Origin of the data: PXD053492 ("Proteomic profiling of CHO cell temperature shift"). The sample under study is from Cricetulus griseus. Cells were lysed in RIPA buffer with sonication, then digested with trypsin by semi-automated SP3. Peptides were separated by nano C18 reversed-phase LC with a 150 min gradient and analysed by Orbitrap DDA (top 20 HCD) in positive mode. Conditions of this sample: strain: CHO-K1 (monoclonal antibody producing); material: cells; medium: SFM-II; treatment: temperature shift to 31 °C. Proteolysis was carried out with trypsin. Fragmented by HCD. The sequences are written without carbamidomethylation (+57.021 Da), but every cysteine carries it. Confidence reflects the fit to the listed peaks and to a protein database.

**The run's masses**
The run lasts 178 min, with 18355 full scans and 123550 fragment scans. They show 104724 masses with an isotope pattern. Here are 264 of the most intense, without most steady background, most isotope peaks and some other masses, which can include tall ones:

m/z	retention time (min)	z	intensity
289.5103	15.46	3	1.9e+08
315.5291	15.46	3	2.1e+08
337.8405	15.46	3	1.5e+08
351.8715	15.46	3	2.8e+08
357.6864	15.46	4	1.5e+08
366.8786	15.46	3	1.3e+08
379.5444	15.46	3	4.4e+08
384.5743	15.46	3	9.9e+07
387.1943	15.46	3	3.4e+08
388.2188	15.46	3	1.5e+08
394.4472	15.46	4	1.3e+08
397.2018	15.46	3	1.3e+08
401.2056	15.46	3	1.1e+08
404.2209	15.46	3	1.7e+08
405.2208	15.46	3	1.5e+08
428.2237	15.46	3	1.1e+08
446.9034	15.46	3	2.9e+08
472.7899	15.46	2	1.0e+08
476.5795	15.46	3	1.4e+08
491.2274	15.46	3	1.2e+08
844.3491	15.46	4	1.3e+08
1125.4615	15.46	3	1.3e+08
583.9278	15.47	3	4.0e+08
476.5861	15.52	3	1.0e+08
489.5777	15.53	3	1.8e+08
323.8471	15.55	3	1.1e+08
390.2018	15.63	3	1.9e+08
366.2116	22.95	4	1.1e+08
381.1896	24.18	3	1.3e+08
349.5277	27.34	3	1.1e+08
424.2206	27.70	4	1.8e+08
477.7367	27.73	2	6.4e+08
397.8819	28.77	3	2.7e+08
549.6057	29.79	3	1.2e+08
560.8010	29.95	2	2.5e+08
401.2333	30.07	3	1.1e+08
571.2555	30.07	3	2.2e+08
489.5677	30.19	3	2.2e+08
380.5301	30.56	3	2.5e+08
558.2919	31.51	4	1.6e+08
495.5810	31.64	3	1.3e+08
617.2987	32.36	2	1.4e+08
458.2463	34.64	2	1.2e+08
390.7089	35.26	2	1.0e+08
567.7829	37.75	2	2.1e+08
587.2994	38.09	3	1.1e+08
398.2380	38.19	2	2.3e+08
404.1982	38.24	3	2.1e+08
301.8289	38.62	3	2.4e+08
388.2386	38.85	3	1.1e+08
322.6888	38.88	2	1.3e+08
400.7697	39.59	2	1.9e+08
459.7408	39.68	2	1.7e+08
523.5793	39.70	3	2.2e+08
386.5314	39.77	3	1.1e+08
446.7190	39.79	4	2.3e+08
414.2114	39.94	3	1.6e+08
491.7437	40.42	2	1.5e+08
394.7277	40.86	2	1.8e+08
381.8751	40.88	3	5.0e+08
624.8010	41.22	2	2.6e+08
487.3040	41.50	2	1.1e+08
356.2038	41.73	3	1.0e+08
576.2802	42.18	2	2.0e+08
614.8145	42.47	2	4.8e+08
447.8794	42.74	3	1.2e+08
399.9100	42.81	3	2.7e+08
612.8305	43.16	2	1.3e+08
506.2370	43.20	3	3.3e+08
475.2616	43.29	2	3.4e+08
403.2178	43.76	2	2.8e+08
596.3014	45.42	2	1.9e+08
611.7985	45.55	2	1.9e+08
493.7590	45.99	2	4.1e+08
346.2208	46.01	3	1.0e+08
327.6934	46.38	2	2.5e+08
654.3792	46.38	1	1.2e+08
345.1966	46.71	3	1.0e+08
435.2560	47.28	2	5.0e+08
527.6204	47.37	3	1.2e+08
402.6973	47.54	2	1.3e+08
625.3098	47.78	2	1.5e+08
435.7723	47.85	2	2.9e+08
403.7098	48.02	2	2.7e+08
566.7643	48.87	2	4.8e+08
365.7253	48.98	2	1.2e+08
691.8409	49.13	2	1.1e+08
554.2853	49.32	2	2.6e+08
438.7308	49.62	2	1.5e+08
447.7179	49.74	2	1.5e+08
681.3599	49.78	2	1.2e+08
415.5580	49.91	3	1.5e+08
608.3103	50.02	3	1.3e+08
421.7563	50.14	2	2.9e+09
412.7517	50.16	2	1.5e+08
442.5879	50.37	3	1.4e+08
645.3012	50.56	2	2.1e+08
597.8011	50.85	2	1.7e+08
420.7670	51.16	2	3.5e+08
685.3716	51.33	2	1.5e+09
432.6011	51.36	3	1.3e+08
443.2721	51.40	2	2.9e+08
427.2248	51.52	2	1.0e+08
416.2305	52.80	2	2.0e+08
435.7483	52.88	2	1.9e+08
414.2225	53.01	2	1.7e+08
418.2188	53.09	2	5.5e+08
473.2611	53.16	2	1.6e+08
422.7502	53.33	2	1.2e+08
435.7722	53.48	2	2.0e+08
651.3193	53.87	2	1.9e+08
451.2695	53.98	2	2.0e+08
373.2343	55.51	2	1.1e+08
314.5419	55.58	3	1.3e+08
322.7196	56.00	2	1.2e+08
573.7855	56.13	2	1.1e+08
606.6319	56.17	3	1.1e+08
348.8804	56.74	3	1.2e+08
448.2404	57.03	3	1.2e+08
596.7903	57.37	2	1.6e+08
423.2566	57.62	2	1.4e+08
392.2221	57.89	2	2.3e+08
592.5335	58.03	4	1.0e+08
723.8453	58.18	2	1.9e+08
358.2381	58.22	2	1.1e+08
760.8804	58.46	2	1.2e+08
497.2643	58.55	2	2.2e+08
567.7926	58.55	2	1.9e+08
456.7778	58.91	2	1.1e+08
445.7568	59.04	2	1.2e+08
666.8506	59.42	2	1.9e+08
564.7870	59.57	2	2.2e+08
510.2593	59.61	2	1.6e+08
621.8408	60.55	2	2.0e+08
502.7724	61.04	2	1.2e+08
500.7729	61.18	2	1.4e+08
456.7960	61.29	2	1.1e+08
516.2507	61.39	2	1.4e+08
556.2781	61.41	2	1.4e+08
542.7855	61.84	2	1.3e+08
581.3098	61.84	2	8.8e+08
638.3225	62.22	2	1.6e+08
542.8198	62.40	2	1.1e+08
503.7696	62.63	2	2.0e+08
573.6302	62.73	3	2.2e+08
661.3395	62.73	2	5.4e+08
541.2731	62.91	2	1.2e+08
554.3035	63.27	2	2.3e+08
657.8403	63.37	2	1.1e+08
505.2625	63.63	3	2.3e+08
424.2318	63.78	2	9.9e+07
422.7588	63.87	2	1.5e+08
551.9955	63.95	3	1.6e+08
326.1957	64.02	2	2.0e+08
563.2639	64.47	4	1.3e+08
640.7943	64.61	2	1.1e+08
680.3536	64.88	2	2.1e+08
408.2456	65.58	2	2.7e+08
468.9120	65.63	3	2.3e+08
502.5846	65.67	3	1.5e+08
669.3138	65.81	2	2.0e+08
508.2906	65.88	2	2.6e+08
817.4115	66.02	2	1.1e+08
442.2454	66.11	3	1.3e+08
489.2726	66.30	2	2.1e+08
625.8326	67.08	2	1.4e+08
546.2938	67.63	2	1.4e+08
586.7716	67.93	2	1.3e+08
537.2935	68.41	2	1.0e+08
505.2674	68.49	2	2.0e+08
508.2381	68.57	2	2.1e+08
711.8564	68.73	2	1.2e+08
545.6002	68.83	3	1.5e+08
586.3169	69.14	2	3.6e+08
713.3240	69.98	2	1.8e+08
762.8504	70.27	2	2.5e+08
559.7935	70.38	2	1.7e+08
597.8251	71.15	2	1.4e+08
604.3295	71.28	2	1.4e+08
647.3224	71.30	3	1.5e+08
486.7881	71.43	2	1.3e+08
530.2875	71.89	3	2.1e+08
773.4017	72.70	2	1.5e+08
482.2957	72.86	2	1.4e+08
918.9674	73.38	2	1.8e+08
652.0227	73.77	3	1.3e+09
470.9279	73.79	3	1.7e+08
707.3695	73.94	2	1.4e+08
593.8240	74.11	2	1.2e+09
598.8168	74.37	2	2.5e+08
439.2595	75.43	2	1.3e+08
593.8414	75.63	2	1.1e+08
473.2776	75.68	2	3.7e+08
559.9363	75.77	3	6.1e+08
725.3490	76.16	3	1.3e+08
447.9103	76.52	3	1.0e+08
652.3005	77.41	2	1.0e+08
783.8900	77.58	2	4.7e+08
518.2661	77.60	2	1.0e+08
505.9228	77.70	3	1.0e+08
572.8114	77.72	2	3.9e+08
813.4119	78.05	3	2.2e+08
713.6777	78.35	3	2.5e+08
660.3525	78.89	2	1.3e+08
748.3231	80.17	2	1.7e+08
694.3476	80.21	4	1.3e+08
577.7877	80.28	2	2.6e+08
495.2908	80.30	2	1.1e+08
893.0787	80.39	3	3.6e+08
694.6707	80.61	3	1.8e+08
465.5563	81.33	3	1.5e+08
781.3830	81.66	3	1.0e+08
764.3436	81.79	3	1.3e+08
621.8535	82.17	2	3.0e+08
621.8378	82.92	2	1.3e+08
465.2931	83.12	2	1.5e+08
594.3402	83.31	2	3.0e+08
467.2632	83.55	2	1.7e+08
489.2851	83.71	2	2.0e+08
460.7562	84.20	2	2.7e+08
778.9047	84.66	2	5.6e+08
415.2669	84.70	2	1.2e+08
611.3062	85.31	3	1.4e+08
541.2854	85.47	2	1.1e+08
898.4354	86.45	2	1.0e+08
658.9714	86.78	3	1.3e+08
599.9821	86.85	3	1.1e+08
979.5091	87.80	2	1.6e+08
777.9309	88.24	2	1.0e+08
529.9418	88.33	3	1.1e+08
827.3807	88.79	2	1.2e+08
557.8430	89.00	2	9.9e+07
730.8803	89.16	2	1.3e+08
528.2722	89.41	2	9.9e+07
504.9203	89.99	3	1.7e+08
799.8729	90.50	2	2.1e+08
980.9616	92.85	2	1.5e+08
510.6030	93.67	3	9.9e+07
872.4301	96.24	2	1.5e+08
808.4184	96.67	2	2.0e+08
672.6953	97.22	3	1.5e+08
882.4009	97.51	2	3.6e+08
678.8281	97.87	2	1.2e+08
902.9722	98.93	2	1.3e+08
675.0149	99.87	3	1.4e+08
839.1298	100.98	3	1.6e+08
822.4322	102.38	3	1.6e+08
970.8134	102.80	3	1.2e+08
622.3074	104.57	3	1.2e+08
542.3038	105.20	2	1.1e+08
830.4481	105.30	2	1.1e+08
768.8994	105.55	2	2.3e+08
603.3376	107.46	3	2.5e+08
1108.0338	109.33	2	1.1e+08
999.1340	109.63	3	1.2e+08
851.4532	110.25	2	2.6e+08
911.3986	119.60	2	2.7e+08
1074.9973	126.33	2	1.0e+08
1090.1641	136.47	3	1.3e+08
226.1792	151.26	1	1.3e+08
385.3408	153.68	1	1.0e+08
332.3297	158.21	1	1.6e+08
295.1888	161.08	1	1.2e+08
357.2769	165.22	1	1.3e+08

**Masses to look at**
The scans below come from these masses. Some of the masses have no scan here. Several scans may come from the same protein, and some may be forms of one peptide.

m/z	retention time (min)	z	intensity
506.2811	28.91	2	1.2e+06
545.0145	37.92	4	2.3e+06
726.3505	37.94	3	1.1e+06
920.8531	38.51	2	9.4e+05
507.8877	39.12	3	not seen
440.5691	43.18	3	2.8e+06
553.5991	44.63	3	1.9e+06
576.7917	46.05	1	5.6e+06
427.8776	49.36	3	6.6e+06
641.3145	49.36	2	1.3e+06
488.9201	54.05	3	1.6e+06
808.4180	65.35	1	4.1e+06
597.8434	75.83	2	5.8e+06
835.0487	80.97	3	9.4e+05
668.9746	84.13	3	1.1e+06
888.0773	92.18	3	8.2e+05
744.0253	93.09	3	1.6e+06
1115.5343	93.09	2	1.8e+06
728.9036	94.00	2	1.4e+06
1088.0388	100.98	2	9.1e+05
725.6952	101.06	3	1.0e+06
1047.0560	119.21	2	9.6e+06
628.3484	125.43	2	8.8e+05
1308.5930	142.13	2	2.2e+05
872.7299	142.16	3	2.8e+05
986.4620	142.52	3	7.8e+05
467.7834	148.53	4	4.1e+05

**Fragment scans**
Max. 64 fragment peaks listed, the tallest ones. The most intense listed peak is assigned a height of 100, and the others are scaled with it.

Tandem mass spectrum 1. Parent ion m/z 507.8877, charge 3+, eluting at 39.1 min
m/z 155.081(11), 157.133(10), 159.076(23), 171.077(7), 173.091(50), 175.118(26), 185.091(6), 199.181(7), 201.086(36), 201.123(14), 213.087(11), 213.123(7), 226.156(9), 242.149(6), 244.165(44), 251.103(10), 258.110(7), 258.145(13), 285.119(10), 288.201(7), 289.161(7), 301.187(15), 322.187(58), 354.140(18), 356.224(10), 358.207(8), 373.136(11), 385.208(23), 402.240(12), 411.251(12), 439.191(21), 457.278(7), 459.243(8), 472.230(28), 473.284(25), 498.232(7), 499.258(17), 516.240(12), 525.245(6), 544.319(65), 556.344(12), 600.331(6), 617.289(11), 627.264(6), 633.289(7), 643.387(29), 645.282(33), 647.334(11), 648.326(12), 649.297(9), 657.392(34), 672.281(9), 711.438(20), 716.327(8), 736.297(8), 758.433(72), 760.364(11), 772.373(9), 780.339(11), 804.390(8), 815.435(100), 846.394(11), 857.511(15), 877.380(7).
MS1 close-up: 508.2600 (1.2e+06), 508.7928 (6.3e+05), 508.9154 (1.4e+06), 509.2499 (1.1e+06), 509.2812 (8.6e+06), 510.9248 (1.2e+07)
Putative peptide: ERTEEPM[+15.9949]EMEPK
Confidence: very likely
Lower-ranked matches: ERTEEPMEM[+15.9949]EPK, long shot
From: Chromodomain-helicase-DNA-binding protein 4 (Chd4, A0A9J7GE95)
Interpreted peaks (first sequence):
244.165: y2 +PK
633.289: y5 +EME
877.380: y7 +PM[+15.9949]
439.191: y7^2
516.240: b4
645.282: b5 +E
226.156: y2-18
716.327: y6-64
498.232: b4-18
627.264: b5-18
617.289: a5
Likely co-fragmented peptide: AEGDVAALNR [z=2] - y1 175.118, b2 201.086, b3 258.110, y2 289.161, b4 373.136, y4 473.284, y5 544.319, y6 643.387, y8 815.435

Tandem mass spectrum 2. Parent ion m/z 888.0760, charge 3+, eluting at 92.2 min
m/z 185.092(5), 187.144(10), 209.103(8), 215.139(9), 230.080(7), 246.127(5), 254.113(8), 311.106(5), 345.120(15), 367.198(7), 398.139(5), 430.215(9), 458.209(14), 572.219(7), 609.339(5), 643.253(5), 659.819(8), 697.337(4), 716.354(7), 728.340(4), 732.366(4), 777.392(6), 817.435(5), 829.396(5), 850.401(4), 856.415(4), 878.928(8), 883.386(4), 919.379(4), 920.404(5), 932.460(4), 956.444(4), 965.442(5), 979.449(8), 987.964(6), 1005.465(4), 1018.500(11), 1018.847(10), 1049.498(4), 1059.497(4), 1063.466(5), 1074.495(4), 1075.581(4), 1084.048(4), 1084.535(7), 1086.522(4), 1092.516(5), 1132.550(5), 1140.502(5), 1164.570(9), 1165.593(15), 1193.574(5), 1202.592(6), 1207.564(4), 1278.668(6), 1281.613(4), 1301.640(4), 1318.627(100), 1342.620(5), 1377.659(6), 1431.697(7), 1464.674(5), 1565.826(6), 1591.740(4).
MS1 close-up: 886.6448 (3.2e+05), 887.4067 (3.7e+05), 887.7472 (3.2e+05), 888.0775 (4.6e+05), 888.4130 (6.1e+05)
Putative peptide: no confident match

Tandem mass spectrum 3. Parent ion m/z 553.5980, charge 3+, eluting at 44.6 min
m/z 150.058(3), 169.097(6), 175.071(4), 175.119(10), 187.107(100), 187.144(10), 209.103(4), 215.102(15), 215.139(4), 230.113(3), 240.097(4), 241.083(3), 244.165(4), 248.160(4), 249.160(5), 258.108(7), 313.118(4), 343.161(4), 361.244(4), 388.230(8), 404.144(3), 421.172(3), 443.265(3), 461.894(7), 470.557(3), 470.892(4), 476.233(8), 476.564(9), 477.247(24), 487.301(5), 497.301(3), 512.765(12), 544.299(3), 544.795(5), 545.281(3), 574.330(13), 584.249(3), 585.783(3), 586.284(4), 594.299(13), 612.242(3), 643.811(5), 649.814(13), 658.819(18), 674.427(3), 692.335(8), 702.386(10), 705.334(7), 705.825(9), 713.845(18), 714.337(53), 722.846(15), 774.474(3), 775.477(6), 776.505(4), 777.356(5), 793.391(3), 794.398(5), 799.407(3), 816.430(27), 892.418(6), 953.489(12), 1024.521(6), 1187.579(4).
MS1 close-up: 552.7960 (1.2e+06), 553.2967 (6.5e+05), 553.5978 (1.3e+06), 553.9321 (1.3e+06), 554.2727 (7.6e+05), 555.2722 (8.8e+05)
Putative peptide: DVQEYAHNQSVNVR
Confidence: near certain
From: Bromodomain-containing protein 4-like (LOC113832785, A0A9J7EYU5)
Interpreted peaks:
175.119: y1 +R
388.230: y3 +NV
487.301: y4 +V
574.330: y5 +S
702.386: y6 +Q
816.430: y7 +N
953.489: y8 +H
477.247: y8^2
1024.521: y9 +A
512.765: y9^2
1187.579: y10 +Y
594.299: y10^2
658.819: y11^2 +E
722.846: y12^2 +Q
215.102: b2 +DV
343.161: b3 +Q
799.407: y7-17
585.783: y10-17^2
649.814: y11-18^2
713.845: y12-18^2
714.337: y12-17^2
187.107: a2
209.103: internal AH
230.113: internal QE-28
240.097: internal QE-18
258.108: internal QE
421.172: internal QEY
586.284: y10-17^2 iso1

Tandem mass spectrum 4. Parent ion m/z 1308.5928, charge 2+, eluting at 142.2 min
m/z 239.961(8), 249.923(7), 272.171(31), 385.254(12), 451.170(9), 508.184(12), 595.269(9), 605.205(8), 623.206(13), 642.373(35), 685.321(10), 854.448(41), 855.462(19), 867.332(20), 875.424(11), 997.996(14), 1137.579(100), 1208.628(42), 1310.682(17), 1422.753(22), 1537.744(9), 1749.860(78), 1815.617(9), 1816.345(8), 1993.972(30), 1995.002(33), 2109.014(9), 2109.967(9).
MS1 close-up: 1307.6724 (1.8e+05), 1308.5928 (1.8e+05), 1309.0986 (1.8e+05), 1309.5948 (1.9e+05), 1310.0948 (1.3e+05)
Putative peptide: DGFGMDPFPDDLTAPWPDWALPR
Confidence: very likely
From: Heat shock protein beta-8 (Hspb8, G3GU64)
Interpreted peaks:
272.171: y2 +PR
385.254: y3 +L
642.373: y5 +WA
854.448: y7 +PD
1137.579: y9 +PW
1208.628: y10 +A
1422.753: y12 +LT
1749.860: y15 +PDD
875.424: y15^2
1993.972: y17 +PF
2109.014: y18 +D
508.184: b5
623.206: b6 +D
867.332: b8 +PF
605.205: b6-18
685.321: internal PFPDDL

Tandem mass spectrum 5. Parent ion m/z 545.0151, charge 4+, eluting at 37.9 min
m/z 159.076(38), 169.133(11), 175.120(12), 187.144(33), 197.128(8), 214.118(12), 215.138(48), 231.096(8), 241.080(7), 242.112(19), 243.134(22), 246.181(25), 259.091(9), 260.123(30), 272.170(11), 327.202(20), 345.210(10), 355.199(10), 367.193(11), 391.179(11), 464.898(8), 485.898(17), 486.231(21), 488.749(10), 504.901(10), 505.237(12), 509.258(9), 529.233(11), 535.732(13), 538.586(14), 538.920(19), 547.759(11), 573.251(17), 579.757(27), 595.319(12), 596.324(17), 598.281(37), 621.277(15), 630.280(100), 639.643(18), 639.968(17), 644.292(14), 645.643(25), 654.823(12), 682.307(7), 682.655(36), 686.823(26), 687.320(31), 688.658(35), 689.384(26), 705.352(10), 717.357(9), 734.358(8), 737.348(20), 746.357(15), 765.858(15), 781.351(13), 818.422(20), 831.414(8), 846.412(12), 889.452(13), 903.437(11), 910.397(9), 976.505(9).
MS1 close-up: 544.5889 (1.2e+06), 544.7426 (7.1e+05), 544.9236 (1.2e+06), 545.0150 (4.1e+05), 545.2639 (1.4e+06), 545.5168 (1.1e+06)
Putative peptide: IEENSLKEEESAEGEKEVK
Confidence: near certain
From: Chromodomain-helicase-DNA-binding protein 4 (Chd4, A0A9J7GE95)
Interpreted peaks:
246.181: y2 +VK
689.384: y6
818.422: y7 +E
889.452: y8 +A
976.505: y9 +S
488.749: y9^2
682.307: y12^2 +EEE
746.357: y13^2 +K
846.412: y15^2 +SL
903.437: y16^2 +N
645.643: y17^3 +E
688.658: y18^3 +E
243.134: b2 +IE
573.251: b5 +ENS
737.348: y13-18^2
215.138: a2

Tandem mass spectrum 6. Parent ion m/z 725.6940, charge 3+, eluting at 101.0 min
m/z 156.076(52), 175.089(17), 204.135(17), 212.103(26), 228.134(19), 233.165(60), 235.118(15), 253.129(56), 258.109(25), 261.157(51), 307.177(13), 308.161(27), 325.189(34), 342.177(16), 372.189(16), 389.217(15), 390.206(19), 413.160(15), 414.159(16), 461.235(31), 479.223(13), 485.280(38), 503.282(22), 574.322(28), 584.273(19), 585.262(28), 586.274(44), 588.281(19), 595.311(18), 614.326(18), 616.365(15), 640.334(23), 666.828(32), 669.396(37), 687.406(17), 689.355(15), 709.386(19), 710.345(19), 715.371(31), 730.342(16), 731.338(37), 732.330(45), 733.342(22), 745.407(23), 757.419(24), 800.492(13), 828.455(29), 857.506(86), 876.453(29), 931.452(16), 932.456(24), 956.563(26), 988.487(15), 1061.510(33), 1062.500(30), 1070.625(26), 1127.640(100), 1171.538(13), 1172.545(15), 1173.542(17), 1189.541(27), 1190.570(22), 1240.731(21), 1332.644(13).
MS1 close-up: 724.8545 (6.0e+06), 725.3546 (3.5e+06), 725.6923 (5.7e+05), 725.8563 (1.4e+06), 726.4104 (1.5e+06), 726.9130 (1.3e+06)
Putative peptide: AMLNNLVSPSSGQMELLENK
Confidence: very likely
From: Protein HTATIP2 (H671_3g10108, A0A061IB05)
Interpreted peaks:
261.157: y2 +NK
503.282: y4 +LE
616.365: y5 +L
745.407: y6 +E
876.453: y7 +M
1061.510: y9 +GQ
1332.644: y12 +PSS
666.828: y12^2
710.345: y13^2 +S
372.189: y3-18
485.280: y4-18
175.089: a2
Likely co-fragmented peptide: NPLGNVGLLIGEAGK [z=2] - y2 204.135, b2 212.103, b3 325.189, y5 461.235, y6 574.322, y7 687.406, y8 800.492, y9 857.506, y11 1070.625, y12 1127.640, y13 1240.731

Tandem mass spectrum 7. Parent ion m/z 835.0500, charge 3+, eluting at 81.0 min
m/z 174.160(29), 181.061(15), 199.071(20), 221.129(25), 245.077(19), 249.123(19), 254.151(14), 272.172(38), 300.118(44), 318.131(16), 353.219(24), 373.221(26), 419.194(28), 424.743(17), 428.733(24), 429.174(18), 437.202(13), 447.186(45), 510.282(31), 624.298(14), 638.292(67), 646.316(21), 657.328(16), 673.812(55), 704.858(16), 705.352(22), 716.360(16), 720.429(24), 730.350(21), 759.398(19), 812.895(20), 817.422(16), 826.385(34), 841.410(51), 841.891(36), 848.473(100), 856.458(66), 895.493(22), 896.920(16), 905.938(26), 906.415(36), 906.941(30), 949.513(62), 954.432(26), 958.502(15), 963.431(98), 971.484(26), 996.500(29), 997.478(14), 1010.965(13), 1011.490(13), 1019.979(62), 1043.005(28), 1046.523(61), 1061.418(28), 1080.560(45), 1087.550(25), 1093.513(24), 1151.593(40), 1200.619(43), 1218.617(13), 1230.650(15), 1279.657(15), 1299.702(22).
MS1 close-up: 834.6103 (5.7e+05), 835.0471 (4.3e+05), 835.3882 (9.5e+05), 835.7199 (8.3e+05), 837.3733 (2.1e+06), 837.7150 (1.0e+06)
Putative peptide: ESTFLDEGTDEQAMTPLQHTPR
Confidence: near certain
From: Microtubule-associated protein 1A (Map1a, A0A9J7G8Z0)
Interpreted peaks:
272.172: y2 +PR
373.221: y3 +T
510.282: y4 +H
848.473: y7 +PLQ
424.743: y7^2
949.513: y8 +T
1080.560: y9 +M
1151.593: y10 +A
1279.657: y11 +Q
704.858: y12^2 +E
812.895: y14^2 +TD
841.410: y15^2 +G
905.938: y16^2 +E
963.431: y17^2 +D
1019.979: y18^2 +L
1093.513: y19^2 +F
318.131: b3 +EST
896.920: y16-18^2
954.432: y17-18^2
1010.965: y18-18^2
199.071: b2-18
300.118: b3-18
447.186: b4-18
221.129: internal TF-28
245.077: internal DE
249.123: internal TF

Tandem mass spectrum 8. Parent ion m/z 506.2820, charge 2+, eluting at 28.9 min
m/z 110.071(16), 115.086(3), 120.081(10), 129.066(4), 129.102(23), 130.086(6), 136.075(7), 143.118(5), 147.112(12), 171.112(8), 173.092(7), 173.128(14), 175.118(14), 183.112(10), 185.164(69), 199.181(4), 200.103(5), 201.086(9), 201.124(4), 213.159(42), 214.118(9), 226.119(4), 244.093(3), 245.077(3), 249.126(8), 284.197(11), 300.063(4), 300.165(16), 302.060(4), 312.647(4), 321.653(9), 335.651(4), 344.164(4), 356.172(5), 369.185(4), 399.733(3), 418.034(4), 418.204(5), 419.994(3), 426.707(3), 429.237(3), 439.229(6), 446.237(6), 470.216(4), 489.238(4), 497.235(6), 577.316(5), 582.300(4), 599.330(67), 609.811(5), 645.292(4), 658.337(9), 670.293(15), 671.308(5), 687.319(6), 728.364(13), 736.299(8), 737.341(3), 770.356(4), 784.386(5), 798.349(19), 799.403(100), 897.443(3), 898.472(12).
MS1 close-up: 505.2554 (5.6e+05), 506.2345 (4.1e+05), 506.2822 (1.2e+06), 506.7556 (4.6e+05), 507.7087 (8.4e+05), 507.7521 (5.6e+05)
Putative peptide: IVAEPQAQR
Confidence: near certain
From: La-related protein 4B isoform X2 (Larp4b, A0A8C2MX46)
Interpreted peaks:
175.118: y1 +R
599.330: y5
300.165: y5^2
728.364: y6 +E
799.403: y7 +A
898.472: y8 +V
213.159: b2 +IV
284.197: b3 +A
582.300: y5-17
356.172: y6-17^2
185.164: a2
143.118: internal VA-28
171.112: internal VA
173.092: internal AE-28
200.103: internal QA
201.086: internal AE
226.119: internal PQ

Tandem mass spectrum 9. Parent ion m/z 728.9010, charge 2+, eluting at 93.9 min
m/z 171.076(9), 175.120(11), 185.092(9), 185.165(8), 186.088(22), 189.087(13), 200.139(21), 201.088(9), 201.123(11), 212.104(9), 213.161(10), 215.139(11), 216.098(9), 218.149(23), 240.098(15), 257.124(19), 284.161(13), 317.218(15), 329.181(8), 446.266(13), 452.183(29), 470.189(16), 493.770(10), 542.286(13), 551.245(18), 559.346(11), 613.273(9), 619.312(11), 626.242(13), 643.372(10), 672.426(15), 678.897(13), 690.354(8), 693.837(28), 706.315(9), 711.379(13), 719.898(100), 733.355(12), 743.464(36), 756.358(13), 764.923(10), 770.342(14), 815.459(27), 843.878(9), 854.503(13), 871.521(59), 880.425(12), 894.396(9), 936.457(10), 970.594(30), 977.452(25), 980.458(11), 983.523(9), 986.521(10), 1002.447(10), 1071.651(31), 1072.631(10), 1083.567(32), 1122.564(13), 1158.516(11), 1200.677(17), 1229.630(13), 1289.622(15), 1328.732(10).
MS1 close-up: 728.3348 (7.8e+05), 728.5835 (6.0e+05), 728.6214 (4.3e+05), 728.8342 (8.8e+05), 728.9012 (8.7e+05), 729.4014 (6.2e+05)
Putative peptide: QGAETVQALLEVAK
Confidence: near certain
From: nucleoside diphosphate phosphatase (Entpd5, A0A9J7G2G6)
Interpreted peaks:
218.149: y2 +AK
317.218: y3 +V
446.266: y4 +E
559.346: y5 +L
672.426: y6 +L
743.464: y7 +A
871.521: y8 +Q
970.594: y9 +V
1071.651: y10 +T
1200.677: y11 +E
1328.732: y13 +GA
186.088: b2 +QG
257.124: b3 +A
200.139: y2-18
201.123: y2-17
854.503: y8-17
240.098: b3-17
470.189: b5-17
1122.564: b11-18
719.898: parent-18^2
201.088: internal AE
329.181: internal TVQ

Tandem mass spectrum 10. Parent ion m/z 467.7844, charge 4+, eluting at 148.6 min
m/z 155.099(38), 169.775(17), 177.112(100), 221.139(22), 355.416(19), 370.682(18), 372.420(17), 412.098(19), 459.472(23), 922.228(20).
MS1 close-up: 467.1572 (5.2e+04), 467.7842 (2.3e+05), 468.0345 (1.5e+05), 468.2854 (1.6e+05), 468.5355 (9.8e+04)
Putative peptide: no confident match

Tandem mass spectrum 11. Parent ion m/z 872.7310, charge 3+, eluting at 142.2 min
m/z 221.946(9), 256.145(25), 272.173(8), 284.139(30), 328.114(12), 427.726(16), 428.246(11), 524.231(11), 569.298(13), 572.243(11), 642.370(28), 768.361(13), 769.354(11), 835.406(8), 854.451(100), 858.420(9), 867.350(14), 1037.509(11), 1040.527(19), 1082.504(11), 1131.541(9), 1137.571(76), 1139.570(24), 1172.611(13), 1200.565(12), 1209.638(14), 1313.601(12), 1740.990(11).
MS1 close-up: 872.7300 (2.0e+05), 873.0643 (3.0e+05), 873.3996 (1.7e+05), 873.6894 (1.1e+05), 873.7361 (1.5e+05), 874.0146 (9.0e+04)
Same neutral mass as scan 4, at another charge and at about the same time. The peaks in common include that scan's b8, y2, y5, y7 and y9.
Putative peptide: DGFGMDPFPDDLTAPWPDWALPR
Confidence: very likely
From: Heat shock protein beta-8 (Hspb8, G3GU64)
Interpreted peaks:
272.173: y2 +PR
642.370: y5 +WAL
854.451: y7 +PD
427.726: y7^2
1040.527: y8 +W
1137.571: y9 +P
569.298: y9^2
867.350: b8
256.145: internal PW-28
284.139: internal PW
328.114: internal PDD

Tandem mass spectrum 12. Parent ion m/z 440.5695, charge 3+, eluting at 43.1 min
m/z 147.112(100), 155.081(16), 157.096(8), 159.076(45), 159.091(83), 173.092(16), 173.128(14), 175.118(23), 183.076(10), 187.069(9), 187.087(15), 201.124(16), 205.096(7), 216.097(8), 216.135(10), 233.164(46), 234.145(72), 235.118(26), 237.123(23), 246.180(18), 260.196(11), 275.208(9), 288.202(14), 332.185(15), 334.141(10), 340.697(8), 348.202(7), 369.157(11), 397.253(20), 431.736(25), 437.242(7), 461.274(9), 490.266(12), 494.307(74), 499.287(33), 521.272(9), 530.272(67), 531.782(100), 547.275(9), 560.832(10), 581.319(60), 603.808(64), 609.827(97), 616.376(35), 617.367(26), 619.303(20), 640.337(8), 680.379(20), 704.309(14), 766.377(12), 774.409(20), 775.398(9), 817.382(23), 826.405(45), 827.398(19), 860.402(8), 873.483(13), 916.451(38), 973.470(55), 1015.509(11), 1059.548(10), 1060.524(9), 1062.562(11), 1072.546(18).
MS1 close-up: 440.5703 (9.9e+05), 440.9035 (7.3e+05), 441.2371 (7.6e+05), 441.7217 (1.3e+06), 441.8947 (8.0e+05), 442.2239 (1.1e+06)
Putative peptide: IFGEVARPTDSK
Confidence: near certain
From: Small ribosomal subunit protein mS33 (Mrps33, G3HGK4)
Interpreted peaks:
147.112: y1 +K
234.145: y2 +S
547.275: y5 +PTD
774.409: y7 +AR
873.483: y8 +V
437.242: y8^2
1059.548: y10 +GE
530.272: y10^2
603.808: y11^2 +F
216.135: y2-18
521.272: y10-18^2
233.164: a2
334.141: internal FGE

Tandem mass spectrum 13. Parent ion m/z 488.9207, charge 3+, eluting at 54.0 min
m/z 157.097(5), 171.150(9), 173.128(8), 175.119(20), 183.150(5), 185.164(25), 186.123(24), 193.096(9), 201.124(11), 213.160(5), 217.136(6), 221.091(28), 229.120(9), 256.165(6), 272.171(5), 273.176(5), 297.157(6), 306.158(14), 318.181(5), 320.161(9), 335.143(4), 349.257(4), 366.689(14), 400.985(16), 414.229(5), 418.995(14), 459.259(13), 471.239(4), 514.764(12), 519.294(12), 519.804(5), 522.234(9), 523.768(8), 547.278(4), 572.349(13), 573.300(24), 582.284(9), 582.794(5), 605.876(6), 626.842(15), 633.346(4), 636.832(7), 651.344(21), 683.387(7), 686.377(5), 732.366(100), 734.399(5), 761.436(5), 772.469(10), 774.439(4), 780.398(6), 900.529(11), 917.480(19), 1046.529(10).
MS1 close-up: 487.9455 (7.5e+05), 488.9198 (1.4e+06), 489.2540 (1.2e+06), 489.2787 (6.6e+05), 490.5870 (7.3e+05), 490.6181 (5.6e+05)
Putative peptide: YGVVEGKPLSEMR
Confidence: near certain
From: Fructose-2,6-bisphosphatase TIGAR (Tigar, G3GUK0)
Interpreted peaks:
175.119: y1 +R
306.158: y2 +M
522.234: y4 +SE
732.366: y6 +PL
366.689: y6^2
917.480: y8 +GK
1046.529: y9 +E
523.768: y9^2
573.300: y10^2 +V
651.344: y12^2 +GV
221.091: b2 +YG
320.161: b3 +V
514.764: y9-18^2
193.096: a2
157.097: internal GV
173.128: internal LS-28
186.123: internal GK
201.124: internal LS
256.165: internal GVV

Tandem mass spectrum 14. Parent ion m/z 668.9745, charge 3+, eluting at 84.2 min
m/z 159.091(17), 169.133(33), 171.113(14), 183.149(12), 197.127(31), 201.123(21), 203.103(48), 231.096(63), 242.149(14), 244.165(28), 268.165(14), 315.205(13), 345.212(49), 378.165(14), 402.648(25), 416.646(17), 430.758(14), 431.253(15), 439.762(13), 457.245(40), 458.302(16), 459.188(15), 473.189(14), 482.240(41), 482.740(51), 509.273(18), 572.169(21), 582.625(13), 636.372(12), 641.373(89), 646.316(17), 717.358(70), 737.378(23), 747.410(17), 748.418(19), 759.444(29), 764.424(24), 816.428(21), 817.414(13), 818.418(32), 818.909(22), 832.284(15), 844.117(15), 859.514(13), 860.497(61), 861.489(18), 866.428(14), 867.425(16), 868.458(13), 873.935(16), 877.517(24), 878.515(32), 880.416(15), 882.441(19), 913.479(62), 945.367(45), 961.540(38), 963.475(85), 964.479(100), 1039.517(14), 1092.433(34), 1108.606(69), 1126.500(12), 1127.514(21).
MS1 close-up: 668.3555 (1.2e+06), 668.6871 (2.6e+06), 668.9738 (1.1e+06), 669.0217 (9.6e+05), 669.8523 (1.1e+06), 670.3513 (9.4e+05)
Putative peptide: CCNHPYLFPVAAMEAPK
Confidence: near certain
From: Chromodomain-helicase-DNA-binding protein 4 (Chd4, A0A9J7GE95)
Interpreted peaks:
244.165: y2 +PK
315.205: y3 +A
646.316: y6 +AME
717.358: y7 +A
816.428: y8 +V
913.479: y9 +P
457.245: y9^2
572.169: b4
832.284: b6 +PY
416.646: b6^2
945.367: b7 +L
473.189: b7^2
1092.433: b8 +F
242.149: internal VAA
268.165: internal PVA

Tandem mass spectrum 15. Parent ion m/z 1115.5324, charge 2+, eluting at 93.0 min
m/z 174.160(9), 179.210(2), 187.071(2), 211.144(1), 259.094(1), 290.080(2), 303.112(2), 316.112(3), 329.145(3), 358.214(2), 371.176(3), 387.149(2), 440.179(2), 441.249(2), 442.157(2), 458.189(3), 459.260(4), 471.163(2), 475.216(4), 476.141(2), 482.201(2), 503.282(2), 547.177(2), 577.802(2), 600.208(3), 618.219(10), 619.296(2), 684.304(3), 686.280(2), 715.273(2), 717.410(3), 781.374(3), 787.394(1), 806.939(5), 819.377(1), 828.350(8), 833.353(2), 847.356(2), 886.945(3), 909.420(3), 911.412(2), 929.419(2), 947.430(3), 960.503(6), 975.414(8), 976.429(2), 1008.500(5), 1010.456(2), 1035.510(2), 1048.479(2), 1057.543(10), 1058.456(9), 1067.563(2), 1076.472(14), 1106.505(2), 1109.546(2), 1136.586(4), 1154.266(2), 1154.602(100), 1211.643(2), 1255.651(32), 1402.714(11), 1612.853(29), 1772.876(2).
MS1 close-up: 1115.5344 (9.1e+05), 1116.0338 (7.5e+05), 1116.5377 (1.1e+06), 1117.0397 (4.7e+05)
Putative peptide: AAGEECPLFTPPGGETLEQVK
Confidence: near certain
From: Fructose-2,6-bisphosphatase TIGAR (Tigar, G3GUK0)
Interpreted peaks:
503.282: y4
717.410: y6 +TL
960.503: y9 +GGE
1057.543: y10 +P
1154.602: y11 +P
577.802: y11^2
1255.651: y12 +T
1402.714: y13 +F
1612.853: y15 +PL
806.939: y15^2
1772.876: y16 +C
886.945: y16^2
329.145: b4
458.189: b5 +E
618.219: b6 +C
715.273: b7 +P
828.350: b8 +L
975.414: b9 +F
1076.472: b10 +T
1136.586: y11-18
1035.510: y19-18^2
440.179: b5-18
600.208: b6-18
1058.456: b10-18
947.430: a9
1048.479: a10
187.071: internal GE
211.144: internal PL
259.094: internal EE
290.080: internal EC
316.112: internal GEE
358.214: internal PLF
371.176: internal CPL
387.149: internal AGEE
459.260: internal PLFT
476.141: internal GEEC

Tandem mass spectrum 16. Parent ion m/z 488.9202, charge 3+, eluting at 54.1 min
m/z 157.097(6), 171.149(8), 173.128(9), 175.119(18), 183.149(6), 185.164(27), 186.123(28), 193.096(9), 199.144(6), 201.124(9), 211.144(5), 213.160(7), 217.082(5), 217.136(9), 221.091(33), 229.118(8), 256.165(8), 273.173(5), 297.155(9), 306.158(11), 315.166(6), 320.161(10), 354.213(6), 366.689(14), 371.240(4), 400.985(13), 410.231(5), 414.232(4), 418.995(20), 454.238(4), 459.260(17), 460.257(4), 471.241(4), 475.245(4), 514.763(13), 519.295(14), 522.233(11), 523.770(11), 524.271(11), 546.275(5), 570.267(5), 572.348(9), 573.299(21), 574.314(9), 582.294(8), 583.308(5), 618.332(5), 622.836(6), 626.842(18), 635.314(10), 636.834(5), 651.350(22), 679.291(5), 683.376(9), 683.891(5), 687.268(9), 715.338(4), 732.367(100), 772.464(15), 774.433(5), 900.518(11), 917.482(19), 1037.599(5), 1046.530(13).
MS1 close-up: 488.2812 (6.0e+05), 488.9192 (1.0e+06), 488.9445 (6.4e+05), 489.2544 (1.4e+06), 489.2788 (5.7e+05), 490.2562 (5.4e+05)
The same precursor as scan 13 and at about the same time. Recurring here: scan 13's y4, y6, y6^2, y8, y9, y9^2, y10^2 and y12^2.
Putative peptide: YGVVEGKPLSEMR
Confidence: near certain
From: Fructose-2,6-bisphosphatase TIGAR (Tigar, G3GUK0)
Interpreted peaks:
175.119: y1 +R
306.158: y2 +M
522.233: y4 +SE
635.314: y5 +L
732.367: y6 +P
366.689: y6^2
917.482: y8 +GK
1046.530: y9 +E
523.770: y9^2
573.299: y10^2 +V
622.836: y11^2 +V
651.350: y12^2 +G
221.091: b2 +YG
320.161: b3 +V
715.338: y6-17
514.763: y9-18^2
193.096: a2
157.097: internal GV
171.149: internal VV-28
173.128: internal LS-28
183.149: internal PL-28
186.123: internal GK
199.144: internal VV
201.124: internal LS
211.144: internal PL
217.082: internal SE
229.118: internal VE
256.165: internal GVV
297.155: internal EGK-18
315.166: internal EGK
414.232: internal VEGK
524.271: y9^2 iso1

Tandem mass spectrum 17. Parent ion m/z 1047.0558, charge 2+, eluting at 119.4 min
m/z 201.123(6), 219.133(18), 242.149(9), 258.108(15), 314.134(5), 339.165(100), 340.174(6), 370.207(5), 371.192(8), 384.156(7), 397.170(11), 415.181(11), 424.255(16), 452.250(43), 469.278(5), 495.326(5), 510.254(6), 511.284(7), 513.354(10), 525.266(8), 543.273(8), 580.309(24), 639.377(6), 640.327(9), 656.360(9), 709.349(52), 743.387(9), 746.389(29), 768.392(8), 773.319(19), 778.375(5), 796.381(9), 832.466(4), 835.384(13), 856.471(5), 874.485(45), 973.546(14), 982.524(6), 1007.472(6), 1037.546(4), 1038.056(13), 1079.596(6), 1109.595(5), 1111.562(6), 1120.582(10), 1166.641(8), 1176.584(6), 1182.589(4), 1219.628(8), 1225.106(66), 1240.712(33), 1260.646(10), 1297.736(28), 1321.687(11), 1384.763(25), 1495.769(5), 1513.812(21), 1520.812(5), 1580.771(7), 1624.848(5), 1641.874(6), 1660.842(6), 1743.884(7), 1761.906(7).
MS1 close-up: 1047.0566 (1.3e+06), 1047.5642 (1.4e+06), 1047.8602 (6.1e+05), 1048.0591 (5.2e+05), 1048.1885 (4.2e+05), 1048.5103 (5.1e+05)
Putative peptide: LSARIFGEVARPTDSKSMK
Confidence: very likely
From: Small ribosomal subunit protein mS33 (Mrps33, G3HGK4)
Interpreted peaks:
580.309: y5
796.381: y7 +TD
525.266: y9^2 +RP
1120.582: y10 +A
1219.628: y11 +V
201.123: b2 +LS
874.485: b8
973.546: b9 +V
1297.736: b12 +ARP
1513.812: b14 +TD
778.375: y7-18
768.392: y14-17^2
856.471: b8-18
1038.056: parent-18^2
314.134: internal PTD
Likely co-fragmented peptide: TNGKEPELLEPIPYEFM[+15.9949]A [z=2] - y3 384.156, y6 773.319, b9 982.524, b10 1111.562

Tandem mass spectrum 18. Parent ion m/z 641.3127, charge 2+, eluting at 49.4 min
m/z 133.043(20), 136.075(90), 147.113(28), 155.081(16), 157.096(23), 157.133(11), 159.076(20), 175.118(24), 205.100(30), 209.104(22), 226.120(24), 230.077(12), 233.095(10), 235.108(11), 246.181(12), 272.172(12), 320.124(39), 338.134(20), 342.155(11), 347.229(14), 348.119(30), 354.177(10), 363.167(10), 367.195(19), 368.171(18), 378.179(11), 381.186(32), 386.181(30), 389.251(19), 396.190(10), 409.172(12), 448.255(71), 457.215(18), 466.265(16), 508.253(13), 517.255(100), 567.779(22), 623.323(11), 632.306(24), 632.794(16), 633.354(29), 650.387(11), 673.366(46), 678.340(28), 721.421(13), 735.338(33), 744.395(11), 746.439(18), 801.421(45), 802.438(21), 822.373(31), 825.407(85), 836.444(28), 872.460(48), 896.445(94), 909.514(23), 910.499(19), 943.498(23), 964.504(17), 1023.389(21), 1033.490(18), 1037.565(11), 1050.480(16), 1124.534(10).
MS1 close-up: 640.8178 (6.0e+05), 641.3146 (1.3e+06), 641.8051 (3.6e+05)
Putative peptide: FTHAFSSDLTR
Confidence: near certain
From: Fructose-2,6-bisphosphatase TIGAR (Tigar, G3GUK0)
Interpreted peaks:
175.118: y1 +R
389.251: y3 +LT
678.340: y6 +SSD
825.407: y7 +F
896.445: y8 +A
517.255: y9^2 +H
567.779: y10^2 +T
386.181: b3 +FTH
457.215: b4 +A
508.253: y9-18^2
368.171: b3-18
632.306: parent-18^2
632.794: parent-17^2
Likely co-fragmented peptide: ATAGAYIASQTVK [z=2] - y1 147.113, y2 246.181, y3 347.229, y6 633.354, y7 746.439, y10 1037.565

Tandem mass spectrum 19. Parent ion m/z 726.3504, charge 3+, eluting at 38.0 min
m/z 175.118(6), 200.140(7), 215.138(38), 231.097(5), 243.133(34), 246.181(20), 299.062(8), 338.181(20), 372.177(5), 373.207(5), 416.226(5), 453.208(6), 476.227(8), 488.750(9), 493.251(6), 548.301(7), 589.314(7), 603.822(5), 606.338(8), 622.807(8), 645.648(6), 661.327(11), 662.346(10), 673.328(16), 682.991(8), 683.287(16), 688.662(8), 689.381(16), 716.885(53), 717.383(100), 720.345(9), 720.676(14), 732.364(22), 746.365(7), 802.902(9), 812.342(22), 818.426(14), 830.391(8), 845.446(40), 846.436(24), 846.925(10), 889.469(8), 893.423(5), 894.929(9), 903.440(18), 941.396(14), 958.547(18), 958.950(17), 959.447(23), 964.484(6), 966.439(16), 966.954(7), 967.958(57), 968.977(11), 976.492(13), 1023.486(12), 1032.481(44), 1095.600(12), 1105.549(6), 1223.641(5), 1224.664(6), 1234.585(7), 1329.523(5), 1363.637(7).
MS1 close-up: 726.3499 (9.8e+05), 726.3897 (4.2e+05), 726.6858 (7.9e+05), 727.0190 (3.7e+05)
The same neutral mass as scan 5, at another charge and at about the same time. Recurring here: that scan's y7, y8, y9, y9^2, y13^2, y16^2, y17^3 and y18^3.
Putative peptide: IEENSLKEEESAEGEKEVK
Confidence: near certain
From: Chromodomain-helicase-DNA-binding protein 4 (Chd4, A0A9J7GE95)
Interpreted peaks:
246.181: y2 +VK
689.381: y6
818.426: y7 +E
889.469: y8 +A
976.492: y9 +S
488.750: y9^2
1105.549: y10 +E
1234.585: y11 +E
1363.637: y12 +E
746.365: y13^2 +K
802.902: y14^2 +L
903.440: y16^2 +NS
967.958: y17^2 +E
645.648: y17^3
1032.481: y18^2 +E
688.662: y18^3
243.133: b2 +IE
372.177: b3 +E
966.439: b17^2
894.929: y16-17^2
958.950: y17-18^2
959.447: y17-17^2
1023.486: y18-18^2
215.138: a2
720.345: parent-18^3
720.676: parent-17^3

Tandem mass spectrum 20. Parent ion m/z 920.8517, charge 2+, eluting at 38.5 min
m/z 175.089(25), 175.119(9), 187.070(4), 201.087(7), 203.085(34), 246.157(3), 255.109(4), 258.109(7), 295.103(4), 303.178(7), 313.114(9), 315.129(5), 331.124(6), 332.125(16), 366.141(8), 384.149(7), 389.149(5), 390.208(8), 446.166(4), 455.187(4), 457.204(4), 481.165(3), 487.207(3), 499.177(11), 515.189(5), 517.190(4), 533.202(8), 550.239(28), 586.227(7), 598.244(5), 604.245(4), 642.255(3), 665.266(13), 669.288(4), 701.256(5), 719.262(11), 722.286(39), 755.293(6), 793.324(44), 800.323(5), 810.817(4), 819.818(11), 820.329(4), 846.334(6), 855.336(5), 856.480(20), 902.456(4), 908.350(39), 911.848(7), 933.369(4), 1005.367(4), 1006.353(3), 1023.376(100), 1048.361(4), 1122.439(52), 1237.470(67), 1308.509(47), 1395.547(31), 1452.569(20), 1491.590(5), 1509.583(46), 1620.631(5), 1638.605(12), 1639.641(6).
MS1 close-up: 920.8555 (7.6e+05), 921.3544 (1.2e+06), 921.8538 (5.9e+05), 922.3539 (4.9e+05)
Putative peptide: MAEGGSADVDDAGDCSGAR
Confidence: near certain
From: Armadillo repeat-containing X-linked protein 3 (Armcx3, G3ID11)
Interpreted peaks:
175.119: y1 +R
246.157: y2 +A
303.178: y3 +G
390.208: y4 +S
550.239: y5 +C
665.266: y6 +D
722.286: y7 +G
793.324: y8 +A
908.350: y9 +D
1023.376: y10 +D
1122.439: y11 +V
1237.470: y12 +D
1308.509: y13 +A
1395.547: y14 +S
1452.569: y15 +G
1509.583: y16 +G
755.293: y16^2
819.818: y17^2 +E
855.336: y18^2 +A
203.085: b2 +MA
332.125: b3 +E
389.149: b4 +G
446.166: b5 +G
533.202: b6 +S
604.245: b7 +A
719.262: b8 +D
933.369: b10 +VD
1005.367: y10-18
1006.353: y10-17
810.817: y17-18^2
846.334: y18-18^2
515.189: b6-18
586.227: b7-18
701.256: b8-18
800.323: b9-18
175.089: a2
911.848: parent-18^2
187.070: internal EG
201.087: internal AE
258.109: internal AEG
315.129: internal AEGG
331.124: internal EGGS

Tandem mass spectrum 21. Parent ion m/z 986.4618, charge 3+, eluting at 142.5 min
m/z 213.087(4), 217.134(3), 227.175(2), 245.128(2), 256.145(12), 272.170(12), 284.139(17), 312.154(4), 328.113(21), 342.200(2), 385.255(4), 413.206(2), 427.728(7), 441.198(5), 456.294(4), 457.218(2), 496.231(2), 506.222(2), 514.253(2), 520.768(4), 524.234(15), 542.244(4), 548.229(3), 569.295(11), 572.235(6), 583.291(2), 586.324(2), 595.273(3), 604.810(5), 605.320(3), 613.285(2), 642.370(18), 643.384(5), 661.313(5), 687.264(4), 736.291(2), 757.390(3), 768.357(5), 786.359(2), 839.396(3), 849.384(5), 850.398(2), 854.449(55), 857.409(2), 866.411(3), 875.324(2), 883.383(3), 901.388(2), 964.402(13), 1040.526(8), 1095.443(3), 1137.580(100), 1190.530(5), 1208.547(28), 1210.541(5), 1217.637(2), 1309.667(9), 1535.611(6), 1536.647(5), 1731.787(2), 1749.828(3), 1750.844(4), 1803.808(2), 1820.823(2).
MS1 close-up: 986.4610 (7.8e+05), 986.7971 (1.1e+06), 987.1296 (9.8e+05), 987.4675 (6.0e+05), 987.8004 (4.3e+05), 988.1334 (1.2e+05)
Compared with scan 11, this peptide measures about 341.19 Da heavier. Shared peaks include that scan's y2, y5, y7, y7^2, y8, y9 and y9^2. Shifted by that mass: that scan's b8 to 1208.547 (b11 here).
Putative peptide: LLDDGFGMDPFPDDLTAPWPDWALPR
Confidence: near certain
From: Heat shock protein beta-8 (Hspb8, G3GU64)
Interpreted peaks:
272.170: y2 +PR
385.255: y3 +L
456.294: y4 +A
642.370: y5 +W
757.390: y6 +D
854.449: y7 +P
427.728: y7^2
1040.526: y8 +W
520.768: y8^2
1137.580: y9 +P
569.295: y9^2
604.810: y10^2 +A
1309.667: y11 +T
1749.828: y15
227.175: b2 +LL
342.200: b3 +D
514.253: b5 +DG
661.313: b6 +F
849.384: b8 +GM
964.402: b9 +D
1208.547: b11 +PF
1535.611: b14 +PDD
1820.823: b17 +LTA
866.411: y15-18^2
496.231: b5-18
1190.530: b11-18
213.087: internal DP
217.134: internal PF-28
245.128: internal PF
256.145: internal PW-28
284.139: internal PW
328.113: internal PDD
441.198: internal PDDL
542.244: internal PDDLT
572.235: internal PFPDD
613.285: internal PDDLTA
1750.844: y15 iso1

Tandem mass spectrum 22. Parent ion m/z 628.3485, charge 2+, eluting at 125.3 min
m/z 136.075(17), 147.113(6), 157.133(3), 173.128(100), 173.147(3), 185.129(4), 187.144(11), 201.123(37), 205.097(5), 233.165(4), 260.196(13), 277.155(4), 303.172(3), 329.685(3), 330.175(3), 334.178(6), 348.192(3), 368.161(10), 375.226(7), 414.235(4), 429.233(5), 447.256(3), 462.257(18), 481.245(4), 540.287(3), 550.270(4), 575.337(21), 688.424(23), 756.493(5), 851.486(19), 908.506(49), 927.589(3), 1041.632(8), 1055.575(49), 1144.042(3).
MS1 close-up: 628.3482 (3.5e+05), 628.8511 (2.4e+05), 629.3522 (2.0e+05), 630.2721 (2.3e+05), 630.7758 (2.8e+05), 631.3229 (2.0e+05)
Putative peptide: SLFGYLLSDLK
Confidence: near certain
From: Fructose-2,6-bisphosphatase TIGAR (Tigar, G3GUK0)
Interpreted peaks:
147.113: y1 +K
260.196: y2 +L
375.226: y3 +D
462.257: y4 +S
575.337: y5 +L
688.424: y6 +L
851.486: y7 +Y
908.506: y8 +G
1055.575: y9 +F
201.123: b2 +SL
348.192: b3 +F
550.270: b5-18
173.128: a2
205.097: internal FG
277.155: internal YL
334.178: internal GYL
368.161: internal FGY
429.233: internal LLSD
481.245: internal LFGY
136.075: imm. Y

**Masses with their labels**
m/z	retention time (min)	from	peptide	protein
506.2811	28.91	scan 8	IVAEPQAQR	Larp4b
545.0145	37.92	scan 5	IEENSLKEEESAEGEKEVK	Chd4
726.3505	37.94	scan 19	IEENSLKEEESAEGEKEVK	Chd4
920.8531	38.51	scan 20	MAEGGSADVDDAGDCSGAR	Armcx3
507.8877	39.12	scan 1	ERTEEPM[+15.9949]EMEPK (site uncertain)	Chd4
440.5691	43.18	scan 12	IFGEVARPTDSK	Mrps33
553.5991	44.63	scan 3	DVQEYAHNQSVNVR	Bromodomain-containing protein 4-like (A0A9J7EYU5)
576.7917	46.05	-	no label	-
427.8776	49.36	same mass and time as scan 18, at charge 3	FTHAFSSDLTR	Tigar
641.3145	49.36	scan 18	FTHAFSSDLTR	Tigar
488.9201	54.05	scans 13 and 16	YGVVEGKPLSEMR	Tigar
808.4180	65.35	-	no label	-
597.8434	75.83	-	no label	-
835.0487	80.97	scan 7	ESTFLDEGTDEQAMTPLQHTPR	Map1a
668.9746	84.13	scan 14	CCNHPYLFPVAAMEAPK	Chd4
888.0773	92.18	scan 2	no label	-
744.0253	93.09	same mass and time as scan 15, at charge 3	AAGEECPLFTPPGGETLEQVK	Tigar
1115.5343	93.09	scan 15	AAGEECPLFTPPGGETLEQVK	Tigar
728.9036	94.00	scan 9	QGAETVQALLEVAK	Entpd5
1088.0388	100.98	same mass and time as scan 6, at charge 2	AMLNNLVSPSSGQMELLENK	Protein HTATIP2 (A0A061IB05)
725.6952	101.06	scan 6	AMLNNLVSPSSGQMELLENK	Protein HTATIP2 (A0A061IB05)
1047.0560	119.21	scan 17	LSARIFGEVARPTDSKSMK	Mrps33
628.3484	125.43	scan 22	SLFGYLLSDLK	Tigar
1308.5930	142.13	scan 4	DGFGMDPFPDDLTAPWPDWALPR	Hspb8
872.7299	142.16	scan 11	DGFGMDPFPDDLTAPWPDWALPR	Hspb8
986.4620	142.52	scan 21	LLDDGFGMDPFPDDLTAPWPDWALPR	Hspb8
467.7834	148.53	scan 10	no label	-

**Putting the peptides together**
- Scans 1, 5, 14 and 19: 3 peptides of Chromodomain-helicase-DNA-binding protein 4 (Chd4, A0A9J7GE95). These scans cover residues 1018-1034, 1594-1612 and 1667-1678 of its 1954 residues.
- Scans 4, 11 and 21: 2 peptides of Heat shock protein beta-8 (Hspb8, G3GU64). These scans cover residues 30-55 of its 196 residues.
- Scans 12 and 17: 2 peptides of Small ribosomal subunit protein mS33 (Mrps33, G3HGK4). These scans cover residues 14-32 of its 107 residues.
- Scans 13, 15, 16, 18 and 22: 4 peptides of Fructose-2,6-bisphosphatase TIGAR (Tigar, G3GUK0). These scans cover residues 51-61, 92-104, 109-129 and 202-212 of its 266 residues.